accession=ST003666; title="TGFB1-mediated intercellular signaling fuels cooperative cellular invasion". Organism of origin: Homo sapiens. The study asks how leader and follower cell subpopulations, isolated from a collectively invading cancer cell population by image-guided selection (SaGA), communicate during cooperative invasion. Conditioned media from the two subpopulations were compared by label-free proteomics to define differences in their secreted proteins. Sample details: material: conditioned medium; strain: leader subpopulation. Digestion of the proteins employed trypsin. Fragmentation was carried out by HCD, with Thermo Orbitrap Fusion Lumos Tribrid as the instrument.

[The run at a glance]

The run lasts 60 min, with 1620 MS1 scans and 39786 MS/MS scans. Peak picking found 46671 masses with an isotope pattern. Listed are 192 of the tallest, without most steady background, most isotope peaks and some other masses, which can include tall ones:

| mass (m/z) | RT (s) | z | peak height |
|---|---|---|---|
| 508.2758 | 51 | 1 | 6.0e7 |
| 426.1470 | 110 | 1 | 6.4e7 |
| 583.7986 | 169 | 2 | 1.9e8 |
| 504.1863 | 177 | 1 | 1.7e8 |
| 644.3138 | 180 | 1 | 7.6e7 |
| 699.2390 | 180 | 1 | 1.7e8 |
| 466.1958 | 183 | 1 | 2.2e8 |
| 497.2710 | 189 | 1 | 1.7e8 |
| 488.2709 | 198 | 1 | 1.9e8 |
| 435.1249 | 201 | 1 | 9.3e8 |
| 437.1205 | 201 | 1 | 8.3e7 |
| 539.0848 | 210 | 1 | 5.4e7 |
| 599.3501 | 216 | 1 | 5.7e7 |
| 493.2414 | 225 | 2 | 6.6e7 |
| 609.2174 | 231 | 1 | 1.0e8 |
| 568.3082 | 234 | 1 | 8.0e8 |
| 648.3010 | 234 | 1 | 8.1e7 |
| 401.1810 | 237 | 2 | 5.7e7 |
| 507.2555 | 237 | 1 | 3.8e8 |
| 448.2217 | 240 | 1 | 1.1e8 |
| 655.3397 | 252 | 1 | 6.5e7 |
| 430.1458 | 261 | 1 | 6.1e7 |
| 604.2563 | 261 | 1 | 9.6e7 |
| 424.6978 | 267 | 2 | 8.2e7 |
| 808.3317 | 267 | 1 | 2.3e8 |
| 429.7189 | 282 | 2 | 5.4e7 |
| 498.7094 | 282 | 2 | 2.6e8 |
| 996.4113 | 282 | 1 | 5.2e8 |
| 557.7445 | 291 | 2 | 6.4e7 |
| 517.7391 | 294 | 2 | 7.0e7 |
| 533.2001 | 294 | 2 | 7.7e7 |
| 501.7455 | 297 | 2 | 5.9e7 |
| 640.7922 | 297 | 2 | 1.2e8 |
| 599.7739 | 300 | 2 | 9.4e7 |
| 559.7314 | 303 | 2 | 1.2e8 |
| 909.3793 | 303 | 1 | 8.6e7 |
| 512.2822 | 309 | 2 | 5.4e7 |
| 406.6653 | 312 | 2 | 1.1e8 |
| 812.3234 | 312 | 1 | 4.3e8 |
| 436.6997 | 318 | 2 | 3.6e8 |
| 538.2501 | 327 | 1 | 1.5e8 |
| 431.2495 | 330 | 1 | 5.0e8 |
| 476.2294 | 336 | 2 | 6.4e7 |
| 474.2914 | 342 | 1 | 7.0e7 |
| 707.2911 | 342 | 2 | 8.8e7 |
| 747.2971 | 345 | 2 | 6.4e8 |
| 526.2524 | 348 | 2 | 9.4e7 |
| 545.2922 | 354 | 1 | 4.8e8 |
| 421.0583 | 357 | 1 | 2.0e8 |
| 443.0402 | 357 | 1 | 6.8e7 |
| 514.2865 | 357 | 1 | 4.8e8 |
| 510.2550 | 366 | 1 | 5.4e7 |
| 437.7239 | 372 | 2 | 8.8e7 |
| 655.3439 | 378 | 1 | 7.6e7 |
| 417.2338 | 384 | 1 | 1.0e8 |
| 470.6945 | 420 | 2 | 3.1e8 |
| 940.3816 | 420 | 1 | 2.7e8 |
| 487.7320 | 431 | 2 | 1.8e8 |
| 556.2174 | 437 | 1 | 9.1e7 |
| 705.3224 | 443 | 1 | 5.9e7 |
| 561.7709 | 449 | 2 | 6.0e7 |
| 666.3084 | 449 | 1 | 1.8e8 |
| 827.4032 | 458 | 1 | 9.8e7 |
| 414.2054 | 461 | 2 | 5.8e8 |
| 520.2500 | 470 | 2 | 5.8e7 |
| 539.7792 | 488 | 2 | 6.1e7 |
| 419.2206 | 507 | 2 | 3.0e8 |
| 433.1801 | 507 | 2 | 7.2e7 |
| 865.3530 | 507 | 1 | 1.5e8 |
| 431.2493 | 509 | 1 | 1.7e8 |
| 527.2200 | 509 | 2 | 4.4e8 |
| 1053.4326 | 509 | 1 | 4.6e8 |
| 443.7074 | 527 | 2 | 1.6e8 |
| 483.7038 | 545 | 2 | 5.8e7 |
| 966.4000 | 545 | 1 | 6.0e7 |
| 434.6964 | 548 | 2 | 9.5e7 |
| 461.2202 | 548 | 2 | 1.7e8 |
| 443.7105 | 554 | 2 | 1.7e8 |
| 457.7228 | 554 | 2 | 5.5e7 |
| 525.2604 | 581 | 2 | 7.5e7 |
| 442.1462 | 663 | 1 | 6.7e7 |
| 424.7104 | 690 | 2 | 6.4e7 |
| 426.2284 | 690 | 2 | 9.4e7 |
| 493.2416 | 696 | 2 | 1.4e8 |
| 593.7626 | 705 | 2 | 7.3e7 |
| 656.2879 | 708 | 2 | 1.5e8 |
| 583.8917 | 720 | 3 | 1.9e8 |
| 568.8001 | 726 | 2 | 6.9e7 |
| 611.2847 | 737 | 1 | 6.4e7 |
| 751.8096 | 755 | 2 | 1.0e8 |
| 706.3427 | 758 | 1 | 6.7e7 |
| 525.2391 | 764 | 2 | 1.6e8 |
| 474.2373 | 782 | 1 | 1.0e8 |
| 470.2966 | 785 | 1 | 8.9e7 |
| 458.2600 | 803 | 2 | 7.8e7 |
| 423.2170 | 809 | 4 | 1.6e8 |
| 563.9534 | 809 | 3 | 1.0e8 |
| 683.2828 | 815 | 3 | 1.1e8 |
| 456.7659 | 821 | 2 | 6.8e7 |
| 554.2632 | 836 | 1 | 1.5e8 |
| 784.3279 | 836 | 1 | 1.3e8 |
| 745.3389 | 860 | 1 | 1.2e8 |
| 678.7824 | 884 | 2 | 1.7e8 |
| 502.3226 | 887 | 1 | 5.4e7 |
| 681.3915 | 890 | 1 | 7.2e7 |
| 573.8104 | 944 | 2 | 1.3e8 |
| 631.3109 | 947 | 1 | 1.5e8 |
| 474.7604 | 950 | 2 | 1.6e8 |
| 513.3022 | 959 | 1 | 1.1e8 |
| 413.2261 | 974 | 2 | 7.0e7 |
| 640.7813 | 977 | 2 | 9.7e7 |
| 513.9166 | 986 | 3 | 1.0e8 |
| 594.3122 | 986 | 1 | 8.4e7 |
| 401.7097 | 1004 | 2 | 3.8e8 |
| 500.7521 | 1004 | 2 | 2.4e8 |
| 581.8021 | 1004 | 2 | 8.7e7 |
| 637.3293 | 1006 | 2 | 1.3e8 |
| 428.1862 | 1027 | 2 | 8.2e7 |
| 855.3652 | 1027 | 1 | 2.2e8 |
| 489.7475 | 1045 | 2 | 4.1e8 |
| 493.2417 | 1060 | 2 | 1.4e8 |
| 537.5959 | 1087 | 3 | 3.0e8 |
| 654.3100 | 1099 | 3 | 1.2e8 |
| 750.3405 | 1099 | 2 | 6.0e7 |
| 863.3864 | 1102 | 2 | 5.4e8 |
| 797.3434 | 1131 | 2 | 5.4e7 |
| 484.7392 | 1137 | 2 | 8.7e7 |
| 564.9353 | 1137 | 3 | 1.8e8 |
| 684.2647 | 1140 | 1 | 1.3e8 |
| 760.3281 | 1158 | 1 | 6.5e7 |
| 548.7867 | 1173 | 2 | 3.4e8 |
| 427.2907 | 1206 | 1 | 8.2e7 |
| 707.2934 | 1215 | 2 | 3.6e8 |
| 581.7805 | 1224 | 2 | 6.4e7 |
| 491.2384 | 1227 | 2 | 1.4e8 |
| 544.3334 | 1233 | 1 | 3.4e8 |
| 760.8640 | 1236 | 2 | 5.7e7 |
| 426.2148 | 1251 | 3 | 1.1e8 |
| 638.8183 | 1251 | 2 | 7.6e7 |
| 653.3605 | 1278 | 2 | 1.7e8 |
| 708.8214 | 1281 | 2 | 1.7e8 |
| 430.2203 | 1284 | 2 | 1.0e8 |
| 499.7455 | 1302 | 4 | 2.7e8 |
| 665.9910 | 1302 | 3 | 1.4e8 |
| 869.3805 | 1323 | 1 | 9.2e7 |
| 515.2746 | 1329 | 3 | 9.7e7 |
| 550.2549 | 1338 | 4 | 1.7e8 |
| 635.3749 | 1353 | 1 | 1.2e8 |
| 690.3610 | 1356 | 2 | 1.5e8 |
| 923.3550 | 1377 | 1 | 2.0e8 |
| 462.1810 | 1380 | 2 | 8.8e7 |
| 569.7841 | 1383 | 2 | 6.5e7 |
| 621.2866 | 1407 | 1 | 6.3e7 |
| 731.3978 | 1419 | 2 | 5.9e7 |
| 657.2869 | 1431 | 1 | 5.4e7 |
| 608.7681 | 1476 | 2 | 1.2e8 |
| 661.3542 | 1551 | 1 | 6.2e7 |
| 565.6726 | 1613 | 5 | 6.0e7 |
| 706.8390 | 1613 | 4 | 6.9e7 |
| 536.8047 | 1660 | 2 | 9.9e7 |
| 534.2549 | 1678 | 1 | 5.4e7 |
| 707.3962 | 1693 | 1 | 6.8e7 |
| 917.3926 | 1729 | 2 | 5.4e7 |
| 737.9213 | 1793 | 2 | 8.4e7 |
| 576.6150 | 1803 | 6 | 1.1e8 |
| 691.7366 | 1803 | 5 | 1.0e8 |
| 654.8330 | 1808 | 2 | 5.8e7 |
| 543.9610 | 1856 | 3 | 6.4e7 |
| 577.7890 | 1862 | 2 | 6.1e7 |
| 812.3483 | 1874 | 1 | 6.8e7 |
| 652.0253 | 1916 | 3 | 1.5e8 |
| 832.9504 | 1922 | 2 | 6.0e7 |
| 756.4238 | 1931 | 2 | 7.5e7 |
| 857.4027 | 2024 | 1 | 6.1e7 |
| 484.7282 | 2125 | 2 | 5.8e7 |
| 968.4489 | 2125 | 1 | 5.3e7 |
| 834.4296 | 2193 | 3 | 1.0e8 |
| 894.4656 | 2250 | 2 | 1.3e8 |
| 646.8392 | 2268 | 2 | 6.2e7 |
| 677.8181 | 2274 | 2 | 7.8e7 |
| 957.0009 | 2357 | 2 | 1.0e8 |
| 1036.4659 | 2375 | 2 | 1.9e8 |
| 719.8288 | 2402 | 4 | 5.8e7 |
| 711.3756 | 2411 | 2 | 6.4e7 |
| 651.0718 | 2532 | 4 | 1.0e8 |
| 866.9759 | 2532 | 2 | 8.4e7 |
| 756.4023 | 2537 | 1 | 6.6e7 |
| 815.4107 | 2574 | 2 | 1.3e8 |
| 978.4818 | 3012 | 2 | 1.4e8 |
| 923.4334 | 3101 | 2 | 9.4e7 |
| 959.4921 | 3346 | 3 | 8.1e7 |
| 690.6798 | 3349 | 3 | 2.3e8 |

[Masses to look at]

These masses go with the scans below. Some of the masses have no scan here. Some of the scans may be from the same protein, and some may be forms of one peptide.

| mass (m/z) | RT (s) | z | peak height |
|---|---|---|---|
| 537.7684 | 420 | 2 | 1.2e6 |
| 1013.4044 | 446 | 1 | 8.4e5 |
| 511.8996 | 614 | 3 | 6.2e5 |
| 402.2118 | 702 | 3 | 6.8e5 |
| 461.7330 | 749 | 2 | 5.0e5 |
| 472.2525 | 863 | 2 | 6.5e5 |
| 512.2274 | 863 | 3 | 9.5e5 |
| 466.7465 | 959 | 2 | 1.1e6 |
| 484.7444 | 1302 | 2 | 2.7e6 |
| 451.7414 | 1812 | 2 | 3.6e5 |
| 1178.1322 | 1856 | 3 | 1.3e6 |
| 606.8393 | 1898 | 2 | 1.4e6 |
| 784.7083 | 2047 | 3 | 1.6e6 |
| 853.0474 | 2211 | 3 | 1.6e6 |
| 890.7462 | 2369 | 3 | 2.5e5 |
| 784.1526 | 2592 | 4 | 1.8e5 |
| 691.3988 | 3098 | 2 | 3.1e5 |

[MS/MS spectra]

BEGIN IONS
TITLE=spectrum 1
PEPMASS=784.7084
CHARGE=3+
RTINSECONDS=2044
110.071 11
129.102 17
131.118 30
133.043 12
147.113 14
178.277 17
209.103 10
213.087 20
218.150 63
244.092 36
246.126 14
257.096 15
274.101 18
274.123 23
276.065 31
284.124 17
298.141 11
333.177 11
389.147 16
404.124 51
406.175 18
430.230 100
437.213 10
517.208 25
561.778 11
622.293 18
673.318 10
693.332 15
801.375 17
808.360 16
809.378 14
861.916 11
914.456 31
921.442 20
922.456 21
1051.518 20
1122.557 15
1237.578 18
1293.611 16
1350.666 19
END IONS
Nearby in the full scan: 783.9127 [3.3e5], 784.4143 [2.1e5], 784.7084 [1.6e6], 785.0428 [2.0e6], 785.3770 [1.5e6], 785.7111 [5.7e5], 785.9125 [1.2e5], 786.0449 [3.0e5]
Peak assignments: y1 +K at 147.113, y2 +A at 218.150, y3 +D at 333.177, y4 +P at 430.230, y6 +QD at 673.318, y7 +Q at 801.375, y8 +L at 914.456, y9 +H at 1051.518, y10 +A at 1122.557, y10++ at 561.778, y11 +D at 1237.578, y12 +L at 1350.666, y16++ at 861.916, b2 +IC(cam) at 274.123, b3 +D at 389.147, b4 +Q at 517.208, y1-H2O at 129.102, a2 at 246.126, int. AH at 209.103, int. DP at 213.087, int. DQ at 244.092, int. C(cam)D at 276.065, int. PDA at 284.124, int. C(cam)DQ at 404.124, int. LDAH at 437.213, imm H at 110.071, imm C(cam) at 133.043
Leading candidate: IC(cam)DQISDAVLDAHLQQDPDAK
Match confidence: 99%
Also possible: none close
Source protein: S-adenosylmethionine synthase isoform type-2 (MAT2A, P31153)

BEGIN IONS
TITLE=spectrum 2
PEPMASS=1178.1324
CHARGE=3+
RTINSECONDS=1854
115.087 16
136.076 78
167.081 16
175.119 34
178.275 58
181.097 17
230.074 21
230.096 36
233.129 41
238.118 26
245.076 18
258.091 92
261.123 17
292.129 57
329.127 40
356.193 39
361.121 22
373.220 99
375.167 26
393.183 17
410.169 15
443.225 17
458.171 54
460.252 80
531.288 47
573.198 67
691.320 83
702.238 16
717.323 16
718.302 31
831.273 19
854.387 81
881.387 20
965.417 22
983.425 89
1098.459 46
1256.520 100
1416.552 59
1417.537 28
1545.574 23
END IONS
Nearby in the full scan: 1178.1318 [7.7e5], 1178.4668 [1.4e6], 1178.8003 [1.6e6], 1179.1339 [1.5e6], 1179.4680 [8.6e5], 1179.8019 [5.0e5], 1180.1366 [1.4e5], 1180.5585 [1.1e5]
Peak assignments: y1 +R at 175.119, y3 +PT at 373.220, y4 +S at 460.252, y5 +A at 531.288, y6 +C(cam) at 691.320, y7 +Y at 854.387, y8 +E at 983.425, y9 +D at 1098.459, y11 +GT at 1256.520, y12 +C(cam) at 1416.552, b2 +YQ at 292.129, y3-NH3 at 356.193, y4-NH3 at 443.225, y8-H2O at 965.417, b3-H2O at 375.167, b6-H2O at 717.323, b6-NH3 at 718.302, int. PC(cam)-CO at 230.096, int. PY-CO at 233.129, int. ED at 245.076, int. PC(cam) at 258.091, int. PY at 261.123, int. PC(cam)A at 329.127, int. C(cam)AE at 361.121, int. PC(cam)AE at 458.171, int. PC(cam)AED at 573.198, int. PC(cam)AEDE at 702.238, imm Y at 136.076
Leading candidate: YQTIDNYQPYPC(cam)AEDEEC(cam)GTDEYC(cam)ASPTR
Match confidence: 90%
Also possible: none close
Source protein: Dickkopf-related protein 1 (DKK1, O94907)

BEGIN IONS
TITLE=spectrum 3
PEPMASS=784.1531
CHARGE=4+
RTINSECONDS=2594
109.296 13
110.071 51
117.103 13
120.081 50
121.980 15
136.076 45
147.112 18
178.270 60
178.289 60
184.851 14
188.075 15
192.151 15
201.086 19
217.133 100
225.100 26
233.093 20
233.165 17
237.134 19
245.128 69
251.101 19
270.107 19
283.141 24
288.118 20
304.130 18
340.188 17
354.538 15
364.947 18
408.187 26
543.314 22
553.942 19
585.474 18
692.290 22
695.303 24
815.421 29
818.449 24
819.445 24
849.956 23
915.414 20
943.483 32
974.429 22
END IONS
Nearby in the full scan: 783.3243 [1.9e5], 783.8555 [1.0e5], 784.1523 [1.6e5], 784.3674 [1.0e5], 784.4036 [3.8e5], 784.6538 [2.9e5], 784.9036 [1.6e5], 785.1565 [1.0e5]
Peak assignments: y1 +K at 147.112, y5 at 543.314, y8 +ANS at 815.421, y9 +Q at 943.483, y16++ at 849.956, b2 +PF at 245.128, b3 +Y at 408.187, b6 +SAE at 695.303, a2 at 217.133, int. AE at 201.086, int. HS at 225.100, int. YS-H2O at 233.093, int. VH at 237.134, int. YS at 251.101, int. SAE-H2O at 270.107, int. SAE at 288.118, imm H at 110.071, imm F at 120.081, imm Y at 136.076
Leading candidate: PFYSAEIAESIQVHSPVVHVQANSPEGLK
Match confidence: 90%
Also possible: none close
Source protein: Protocadherin Fat 1 (FAT1, Q14517)

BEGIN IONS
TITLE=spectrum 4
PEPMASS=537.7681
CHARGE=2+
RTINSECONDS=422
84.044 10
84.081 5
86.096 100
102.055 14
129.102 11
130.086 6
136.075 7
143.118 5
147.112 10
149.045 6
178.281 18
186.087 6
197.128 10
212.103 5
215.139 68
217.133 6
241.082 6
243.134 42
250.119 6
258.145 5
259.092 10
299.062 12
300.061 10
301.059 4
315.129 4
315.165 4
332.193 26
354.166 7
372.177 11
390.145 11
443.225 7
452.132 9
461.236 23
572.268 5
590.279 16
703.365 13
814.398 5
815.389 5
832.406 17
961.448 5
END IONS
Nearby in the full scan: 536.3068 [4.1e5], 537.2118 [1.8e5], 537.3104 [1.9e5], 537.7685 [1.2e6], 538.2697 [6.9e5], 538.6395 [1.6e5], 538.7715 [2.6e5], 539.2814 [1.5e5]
Peak assignments: y1 +K at 147.112, y3 +GQ at 332.193, y4 +E at 461.236, y5 +E at 590.279, y6 +L at 703.365, y7 +E at 832.406, y8 +E at 961.448, b2 +LE at 243.134, b3 +E at 372.177, y1-H2O at 129.102, y1-NH3 at 130.086, y2-NH3 at 258.145, y3-NH3 at 315.165, y4-H2O at 443.225, y5-H2O at 572.268, y7-H2O at 814.398, b3-H2O at 354.166, a2 at 215.139, int. GQ at 186.087, int. EE-H2O at 241.082, int. EE at 259.092, int. EGQ at 315.129, imm E-H2O at 84.044, imm K-NH3 at 84.081, imm L/I at 86.096, imm E at 102.055
Leading candidate: LEELEEGQK
Match confidence: 99%
Also possible: none close
Source protein: Ubiquitin-conjugating enzyme E2 variant 1 (UBE2V1, Q13404) (or a close relative)

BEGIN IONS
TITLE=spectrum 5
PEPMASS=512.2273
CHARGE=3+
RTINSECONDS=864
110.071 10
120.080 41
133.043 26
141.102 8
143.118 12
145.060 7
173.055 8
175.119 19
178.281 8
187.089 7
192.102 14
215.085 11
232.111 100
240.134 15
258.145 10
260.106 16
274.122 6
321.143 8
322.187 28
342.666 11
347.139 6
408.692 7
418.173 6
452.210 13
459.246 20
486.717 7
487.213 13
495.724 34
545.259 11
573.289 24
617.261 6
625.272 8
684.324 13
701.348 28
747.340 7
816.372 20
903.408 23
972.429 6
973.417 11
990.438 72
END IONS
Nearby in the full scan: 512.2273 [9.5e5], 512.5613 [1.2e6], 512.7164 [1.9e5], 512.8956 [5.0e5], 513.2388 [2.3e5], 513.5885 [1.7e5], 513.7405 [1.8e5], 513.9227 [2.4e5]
Peak assignments: y1 +R at 175.119, y2 +F at 322.187, y3 +H at 459.246, y4 +N at 573.289, y5 +Q at 701.348, y6 +D at 816.372, y6++ at 408.692, y7 +S at 903.408, y7++ at 452.210, y8 +S at 990.438, y8++ at 495.724, y9++ +V at 545.259, y10++ +C(cam) at 625.272, b2 +N(deam)G at 173.055, y5-NH3 at 684.324, y5-NH3++ at 342.666, y8-H2O at 972.429, y8-NH3 at 973.417, y8-H2O++ at 486.717, y8-NH3++ at 487.213, a2 at 145.060, a3 at 258.145, int. C(cam)V-CO at 232.111, int. C(cam)V at 260.106, int. IC(cam) at 274.122, int. C(cam)VS at 347.139, imm H at 110.071, imm F at 120.080, imm C(cam) at 133.043
Leading candidate: N(deam)GIC(cam)VSSDQNHFR
Match confidence: 98%
Also possible: none close
Source protein: Dickkopf-related protein 1 (DKK1, O94907)

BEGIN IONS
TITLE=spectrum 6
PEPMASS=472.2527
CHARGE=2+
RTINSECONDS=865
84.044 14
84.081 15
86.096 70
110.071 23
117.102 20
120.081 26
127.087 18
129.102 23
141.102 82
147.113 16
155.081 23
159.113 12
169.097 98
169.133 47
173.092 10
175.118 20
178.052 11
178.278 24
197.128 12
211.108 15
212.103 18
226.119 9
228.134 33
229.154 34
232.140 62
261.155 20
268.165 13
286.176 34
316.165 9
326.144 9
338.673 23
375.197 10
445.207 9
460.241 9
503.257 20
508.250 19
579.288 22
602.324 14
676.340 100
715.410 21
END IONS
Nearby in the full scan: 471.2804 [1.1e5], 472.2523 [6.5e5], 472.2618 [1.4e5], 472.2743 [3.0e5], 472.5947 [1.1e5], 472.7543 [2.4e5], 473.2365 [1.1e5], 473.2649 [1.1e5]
Peak assignments: y1 +R at 175.118, y2 +G at 232.140, y4 +FE at 508.250, y5 +A at 579.288, y6 +P at 676.340, y6++ at 338.673, b2 +AP at 169.097, b3 +V at 268.165, a2 at 141.102, int. PV-CO at 169.133, int. PV at 197.128, int. PAF at 316.165, int. PAFE at 445.207, imm E-H2O at 84.044, imm F at 120.081
Leading candidate: APVPAFEGR
Match confidence: 99%
Also possible: none close
Source protein: Agrin (AGRN, O00468)

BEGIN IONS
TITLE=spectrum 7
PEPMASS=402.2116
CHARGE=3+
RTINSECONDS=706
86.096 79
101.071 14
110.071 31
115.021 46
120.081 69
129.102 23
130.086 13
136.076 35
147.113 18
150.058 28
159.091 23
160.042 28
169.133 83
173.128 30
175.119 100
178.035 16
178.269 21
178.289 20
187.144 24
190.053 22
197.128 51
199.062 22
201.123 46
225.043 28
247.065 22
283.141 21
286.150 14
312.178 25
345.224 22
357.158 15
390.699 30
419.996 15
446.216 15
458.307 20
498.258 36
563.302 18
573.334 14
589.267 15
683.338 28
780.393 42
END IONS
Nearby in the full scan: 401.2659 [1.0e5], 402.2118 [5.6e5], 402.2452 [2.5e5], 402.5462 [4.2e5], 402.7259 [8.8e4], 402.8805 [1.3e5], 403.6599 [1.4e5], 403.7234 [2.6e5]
Peak assignments: y1 +R at 175.119, y2 +H at 312.178, y3 +W at 498.258, y5 +GQ at 683.338, y6 +P at 780.393, y6++ at 390.699, b2 +VP at 197.128, y7-H2O++ at 446.216, a2 at 169.133, int. PGQ at 283.141, imm Q at 101.071, imm H at 110.071, imm W at 159.091
Leading candidate: VPVEPGQWHR
Match confidence: 99%
Also possible: none close
Source protein: Agrin (AGRN, O00468)

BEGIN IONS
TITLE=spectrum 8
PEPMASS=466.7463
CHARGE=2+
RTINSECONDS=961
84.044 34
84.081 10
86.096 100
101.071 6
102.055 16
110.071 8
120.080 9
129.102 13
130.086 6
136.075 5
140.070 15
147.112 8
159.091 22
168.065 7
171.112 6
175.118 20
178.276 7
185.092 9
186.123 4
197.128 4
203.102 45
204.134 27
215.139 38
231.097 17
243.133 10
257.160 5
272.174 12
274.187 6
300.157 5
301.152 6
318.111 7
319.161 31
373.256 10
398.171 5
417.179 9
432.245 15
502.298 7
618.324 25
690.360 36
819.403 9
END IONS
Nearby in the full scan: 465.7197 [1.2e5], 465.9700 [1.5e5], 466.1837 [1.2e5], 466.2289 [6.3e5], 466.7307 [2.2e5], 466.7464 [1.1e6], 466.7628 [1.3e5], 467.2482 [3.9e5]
Peak assignments: y1 +R at 175.118, y2 +V at 274.187, y3 +V at 373.256, y4 +E at 502.298, y6 +GM at 690.360, y7 +E at 819.403, b2 +LE at 243.133, b3 +G at 300.157, y2-NH3 at 257.160, a2 at 215.139, int. EGM at 318.111, int. GMEV at 417.179, imm E-H2O at 84.044, imm L/I at 86.096, imm E at 102.055
Leading candidate: LEGMEVVR
Match confidence: 99%
Also possible: none close
Source protein: Peptidyl-prolyl cis-trans isomerase B (PPIB, P23284)

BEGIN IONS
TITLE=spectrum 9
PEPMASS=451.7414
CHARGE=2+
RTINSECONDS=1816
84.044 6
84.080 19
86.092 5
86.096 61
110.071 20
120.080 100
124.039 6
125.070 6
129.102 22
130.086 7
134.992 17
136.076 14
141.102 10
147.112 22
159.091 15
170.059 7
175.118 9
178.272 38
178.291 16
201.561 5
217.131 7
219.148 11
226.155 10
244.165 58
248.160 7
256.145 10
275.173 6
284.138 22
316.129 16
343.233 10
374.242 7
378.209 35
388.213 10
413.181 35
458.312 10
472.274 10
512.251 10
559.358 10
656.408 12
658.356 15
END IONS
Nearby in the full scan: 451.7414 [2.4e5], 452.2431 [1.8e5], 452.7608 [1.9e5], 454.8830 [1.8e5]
Peak assignments: y1 +K at 147.112, y2 +P at 244.165, y3 +V at 343.233, y4 +E at 472.274, y5 +W at 658.356, y6++ +P at 378.209, y1-H2O at 129.102, y1-NH3 at 130.086, y2-H2O at 226.155, a2 at 217.131, int. PWE at 413.181, int. PWEV at 512.251, imm E-H2O at 84.044, imm K-NH3 at 84.080, imm F at 120.080, imm W at 159.091
Leading candidate: FPWEVPK
Match confidence: 99%
Also possible: none close
Source protein: S-adenosylmethionine synthase isoform type-2 (MAT2A, P31153)

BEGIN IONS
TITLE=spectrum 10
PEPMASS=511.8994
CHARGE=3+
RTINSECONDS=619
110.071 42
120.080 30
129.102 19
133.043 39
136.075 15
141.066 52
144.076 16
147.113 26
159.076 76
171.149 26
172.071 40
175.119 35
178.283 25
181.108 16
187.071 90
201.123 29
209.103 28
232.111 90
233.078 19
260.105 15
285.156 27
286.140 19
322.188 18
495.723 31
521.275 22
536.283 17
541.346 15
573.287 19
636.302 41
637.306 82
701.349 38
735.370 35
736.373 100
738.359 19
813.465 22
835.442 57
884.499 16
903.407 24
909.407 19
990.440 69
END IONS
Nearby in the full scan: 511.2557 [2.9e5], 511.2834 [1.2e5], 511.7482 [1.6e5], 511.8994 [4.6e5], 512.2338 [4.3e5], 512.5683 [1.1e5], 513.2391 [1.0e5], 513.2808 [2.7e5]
Compared with scan 5, the neutral mass is about 0.98 Da lighter. Shared peaks include scan 5's y1, y2, y4, y5, y7, y8 and y8++. Shifted by that mass: scan 5's b2 to 172.071.
Peak assignments: y1 +R at 175.119, y2 +F at 322.188, y4 +NH at 573.287, y5 +Q at 701.349, y7 +SD at 903.407, y8 +S at 990.440, y8++ at 495.723, b2 +NG at 172.071, b3 +I at 285.156, a2 at 144.076, imm H at 110.071, imm F at 120.080, imm C(cam) at 133.043
Leading candidate: NGIC(cam)VSSDQNHFR
Match confidence: 99%
Also possible: none close
Source protein: Dickkopf-related protein 1 (DKK1, O94907)

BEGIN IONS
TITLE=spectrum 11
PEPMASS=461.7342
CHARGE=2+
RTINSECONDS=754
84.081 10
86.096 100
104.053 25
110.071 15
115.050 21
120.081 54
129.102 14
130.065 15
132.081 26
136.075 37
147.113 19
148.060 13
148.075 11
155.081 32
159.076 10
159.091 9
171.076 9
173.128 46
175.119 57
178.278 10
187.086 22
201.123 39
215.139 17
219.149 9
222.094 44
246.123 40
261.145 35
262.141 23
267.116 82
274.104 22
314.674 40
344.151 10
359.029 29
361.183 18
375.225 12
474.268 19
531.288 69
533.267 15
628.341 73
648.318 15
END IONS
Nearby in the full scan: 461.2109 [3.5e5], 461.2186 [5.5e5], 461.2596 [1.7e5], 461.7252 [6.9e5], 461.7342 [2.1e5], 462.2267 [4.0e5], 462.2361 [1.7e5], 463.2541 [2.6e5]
Peak assignments: y1 +R at 175.119, y5 at 533.267, a2 at 215.139, imm L/I at 86.096, imm F at 120.081
Leading candidate: ELFGETAR
Match confidence: 30%
Also possible: none of these, probability 70%
Source protein: Agrin (AGRN, O00468), if the peptide is right

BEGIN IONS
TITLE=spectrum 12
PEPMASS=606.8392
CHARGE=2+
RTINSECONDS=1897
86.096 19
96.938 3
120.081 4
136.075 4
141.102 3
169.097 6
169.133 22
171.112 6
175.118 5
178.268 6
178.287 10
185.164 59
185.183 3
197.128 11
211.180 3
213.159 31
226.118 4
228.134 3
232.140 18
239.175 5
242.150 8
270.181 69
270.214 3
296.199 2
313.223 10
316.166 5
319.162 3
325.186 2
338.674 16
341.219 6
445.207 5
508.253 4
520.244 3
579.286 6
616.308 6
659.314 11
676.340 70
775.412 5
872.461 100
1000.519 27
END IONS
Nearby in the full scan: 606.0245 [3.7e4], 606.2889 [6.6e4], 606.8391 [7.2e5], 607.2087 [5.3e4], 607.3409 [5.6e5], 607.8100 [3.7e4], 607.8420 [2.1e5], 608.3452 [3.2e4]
Compared with scan 6, this peptide measures about 269.17 Da heavier. Shared peaks include scan 6's y1, y2, y4, y5, y6 and y6++.
Peak assignments: y1 +R at 175.118, y2 +G at 232.140, y4 +FE at 508.253, y5 +A at 579.286, y6 +P at 676.340, y6++ at 338.674, y7 +V at 775.412, y8 +P at 872.461, y10 +GA at 1000.519, b2 +VL at 213.159, b3 +G at 270.181, b4 +A at 341.219, y6-NH3 at 659.314, a2 at 185.164, a4 at 313.223, int. AP-CO at 141.102, int. AP at 169.097, int. PV-CO at 169.133, int. LG at 171.112, int. PV at 197.128, int. GAP at 226.118, int. LGA at 242.150, int. PAF at 316.166, int. GAPV at 325.186, int. PAFE at 445.207, imm L/I at 86.096, imm F at 120.081
Leading candidate: VLGAPVPAFEGR
Match confidence: 99%
Also possible: none close
Source protein: Agrin (AGRN, O00468)

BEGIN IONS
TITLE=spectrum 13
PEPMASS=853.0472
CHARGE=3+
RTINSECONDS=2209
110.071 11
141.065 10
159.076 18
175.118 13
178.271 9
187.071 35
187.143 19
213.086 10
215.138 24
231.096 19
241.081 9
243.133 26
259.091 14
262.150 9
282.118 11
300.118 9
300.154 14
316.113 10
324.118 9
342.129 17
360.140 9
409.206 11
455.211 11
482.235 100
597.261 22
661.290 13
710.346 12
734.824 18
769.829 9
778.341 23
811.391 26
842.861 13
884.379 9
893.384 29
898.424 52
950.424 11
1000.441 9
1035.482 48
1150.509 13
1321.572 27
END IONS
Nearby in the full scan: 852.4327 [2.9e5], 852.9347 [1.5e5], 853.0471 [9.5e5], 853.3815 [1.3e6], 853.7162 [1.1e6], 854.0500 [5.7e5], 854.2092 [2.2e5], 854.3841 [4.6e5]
Peak assignments: y1 +R at 175.118, y2 +S at 262.150, y4 +GY at 482.235, y5 +D at 597.261, y6 +L at 710.346, y7 +T at 811.391, y8 +S at 898.424, y9 +H at 1035.482, y10 +D at 1150.509, y12 +GN at 1321.572, y12++ at 661.290, y13++ +F at 734.824, y14++ +S at 778.341, y15++ +E at 842.861, y16++ +T at 893.384, y18++ +TI at 1000.441, b2 +GE at 187.071, b3 +I at 300.154, y14-NH3++ at 769.829, y16-H2O++ at 884.379, a2 at 159.076, int. TI-CO at 187.143, int. ET-H2O at 213.086, int. TI at 215.138, int. ET at 231.096, int. EE-H2O at 241.081, int. EI at 243.133, int. EE at 259.091, int. EET-H2O at 342.129, int. EET at 360.140, imm H at 110.071
Leading candidate: GEIEETITESFGNDHSTLDGYSR
Match confidence: 99%
Also possible: none close
Source protein: Dickkopf-related protein 1 (DKK1, O94907)

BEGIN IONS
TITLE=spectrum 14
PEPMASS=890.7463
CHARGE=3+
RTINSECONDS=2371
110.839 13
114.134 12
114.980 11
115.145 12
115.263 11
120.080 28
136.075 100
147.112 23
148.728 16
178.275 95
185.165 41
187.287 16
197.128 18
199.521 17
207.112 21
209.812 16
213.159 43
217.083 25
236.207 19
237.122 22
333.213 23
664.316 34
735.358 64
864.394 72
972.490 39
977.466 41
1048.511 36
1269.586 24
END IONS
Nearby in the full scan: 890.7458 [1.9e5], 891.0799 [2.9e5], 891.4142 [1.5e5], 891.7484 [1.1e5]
Peak assignments: y1 +K at 147.112, y3 +SV at 333.213, y6 +DSE at 664.316, y7 +A at 735.358, y8 +E at 864.394, y9 +I at 977.466, y10 +A at 1048.511, b2 +VL at 213.159, a2 at 185.165, int. SE at 217.083, imm Y at 136.075
Leading candidate: VLASDADEGSNADITYAIEADSESVK
Match confidence: 90%
Also possible: none close
Source protein: Protocadherin Fat 1 (FAT1, Q14517)

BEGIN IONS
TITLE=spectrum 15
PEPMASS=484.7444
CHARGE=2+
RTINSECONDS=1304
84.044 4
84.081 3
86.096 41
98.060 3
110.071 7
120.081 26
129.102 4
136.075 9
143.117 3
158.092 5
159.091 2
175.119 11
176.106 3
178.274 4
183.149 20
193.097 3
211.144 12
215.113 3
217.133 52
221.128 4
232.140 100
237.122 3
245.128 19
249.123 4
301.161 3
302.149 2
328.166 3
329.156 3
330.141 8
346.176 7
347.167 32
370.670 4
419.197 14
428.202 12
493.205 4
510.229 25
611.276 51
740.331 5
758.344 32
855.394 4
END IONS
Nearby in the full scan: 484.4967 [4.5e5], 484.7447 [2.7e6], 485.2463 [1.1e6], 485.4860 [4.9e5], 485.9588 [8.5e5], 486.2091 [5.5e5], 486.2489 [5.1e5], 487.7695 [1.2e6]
Peak assignments: y4 at 510.229, y5 +T at 611.276, y6 +F at 758.344, y7 +P at 855.394, y7++ at 428.202, b2 +LP at 211.144, y4-NH3 at 493.205, y6-H2O at 740.331, y6-H2O++ at 370.670, y7-H2O++ at 419.197, a2 at 183.149, int. PF-CO at 217.133, int. FT-CO at 221.128, int. PF at 245.128, int. FT at 249.123, int. PFT-H2O at 328.166, int. PFT at 346.176, imm E-H2O at 84.044, imm L/I at 86.096, imm H at 110.071, imm F at 120.081
Leading candidate: LPFTQHPE
Match confidence: 98%
Also possible: none close
Source protein: Dynein axonemal heavy chain 12 (DNAH12, Q6ZR08)

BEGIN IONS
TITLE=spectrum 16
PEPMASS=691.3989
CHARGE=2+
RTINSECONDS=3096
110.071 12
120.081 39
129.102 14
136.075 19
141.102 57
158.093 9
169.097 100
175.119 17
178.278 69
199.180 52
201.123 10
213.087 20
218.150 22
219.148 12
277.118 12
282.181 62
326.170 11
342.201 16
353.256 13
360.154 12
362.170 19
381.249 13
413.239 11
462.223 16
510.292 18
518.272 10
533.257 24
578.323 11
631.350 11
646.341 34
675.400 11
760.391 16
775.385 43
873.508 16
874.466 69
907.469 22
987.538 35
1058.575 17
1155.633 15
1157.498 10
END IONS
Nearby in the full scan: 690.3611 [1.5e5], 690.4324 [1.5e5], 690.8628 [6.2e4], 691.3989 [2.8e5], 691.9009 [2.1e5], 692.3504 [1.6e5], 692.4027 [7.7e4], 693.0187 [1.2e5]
Peak assignments: y2 +AK at 218.150, y4 +ED at 462.223, y5 +A at 533.257, y6 +L at 646.341, y7 +E at 775.385, y8 +V at 874.466, y9 +I at 987.538, y10 +A at 1058.575, y11 +P at 1155.633, y11++ at 578.323, y1-H2O at 129.102, y2-NH3 at 201.123, a2 at 199.180, int. LPA at 282.181, int. IVE at 342.201, int. PAIV at 381.249, int. AIVE at 413.239, int. PAIVE at 510.292
Leading candidate: LLPAIVELAEDAK
Match confidence: 99%
Also possible: none close
Source protein: Serine/threonine-protein phosphatase 2A 65 kDa regulatory subunit A alpha isoform (PPP2R1A, P30153) (or a close relative)

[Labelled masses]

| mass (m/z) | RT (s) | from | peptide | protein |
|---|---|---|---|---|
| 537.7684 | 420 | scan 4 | LEELEEGQK | UBE2V1 (or a close relative) |
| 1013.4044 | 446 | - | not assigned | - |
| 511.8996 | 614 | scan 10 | NGIC(cam)VSSDQNHFR | DKK1 |
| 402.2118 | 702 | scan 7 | VPVEPGQWHR | AGRN |
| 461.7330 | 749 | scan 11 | ELFGETAR (only a guess) | AGRN, if the peptide is right |
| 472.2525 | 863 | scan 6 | APVPAFEGR | AGRN |
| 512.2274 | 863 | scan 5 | N(deam)GIC(cam)VSSDQNHFR | DKK1 |
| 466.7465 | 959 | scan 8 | LEGMEVVR | PPIB |
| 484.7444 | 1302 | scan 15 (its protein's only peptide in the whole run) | LPFTQHPE | DNAH12 (rests on one peptide) |
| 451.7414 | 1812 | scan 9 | FPWEVPK | MAT2A |
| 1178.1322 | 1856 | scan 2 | YQTIDNYQPYPC(cam)AEDEEC(cam)GTDEYC(cam)ASPTR | DKK1 |
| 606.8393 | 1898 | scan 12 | VLGAPVPAFEGR | AGRN |
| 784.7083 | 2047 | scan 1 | IC(cam)DQISDAVLDAHLQQDPDAK | MAT2A |
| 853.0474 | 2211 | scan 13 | GEIEETITESFGNDHSTLDGYSR | DKK1 |
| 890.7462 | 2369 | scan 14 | VLASDADEGSNADITYAIEADSESVK | FAT1 |
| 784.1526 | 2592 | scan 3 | PFYSAEIAESIQVHSPVVHVQANSPEGLK | FAT1 |
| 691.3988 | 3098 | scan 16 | LLPAIVELAEDAK | PPP2R1A (or a close relative) |

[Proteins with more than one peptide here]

- Scans 1 and 9: 2 peptides of S-adenosylmethionine synthase isoform type-2 (MAT2A, P31153). These scans cover residues 33-53 and 385-391 of its 395 residues.
- Scans 2, 5, 10 and 13: 3 peptides of Dickkopf-related protein 1 (DKK1, O94907). These scans cover residues 74-102 and 135-170 of its 266 residues.
- Scans 3 and 14: 2 peptides of Protocadherin Fat 1 (FAT1, Q14517). These scans cover residues 2185-2213 and 2618-2643 of its 4588 residues.
- Scans 6, 7 and 12: 3 peptides of Agrin (AGRN, O00468). These scans cover residues 1369-1380 and 1447-1456 of its 2068 residues. Scan 11 may belong here too.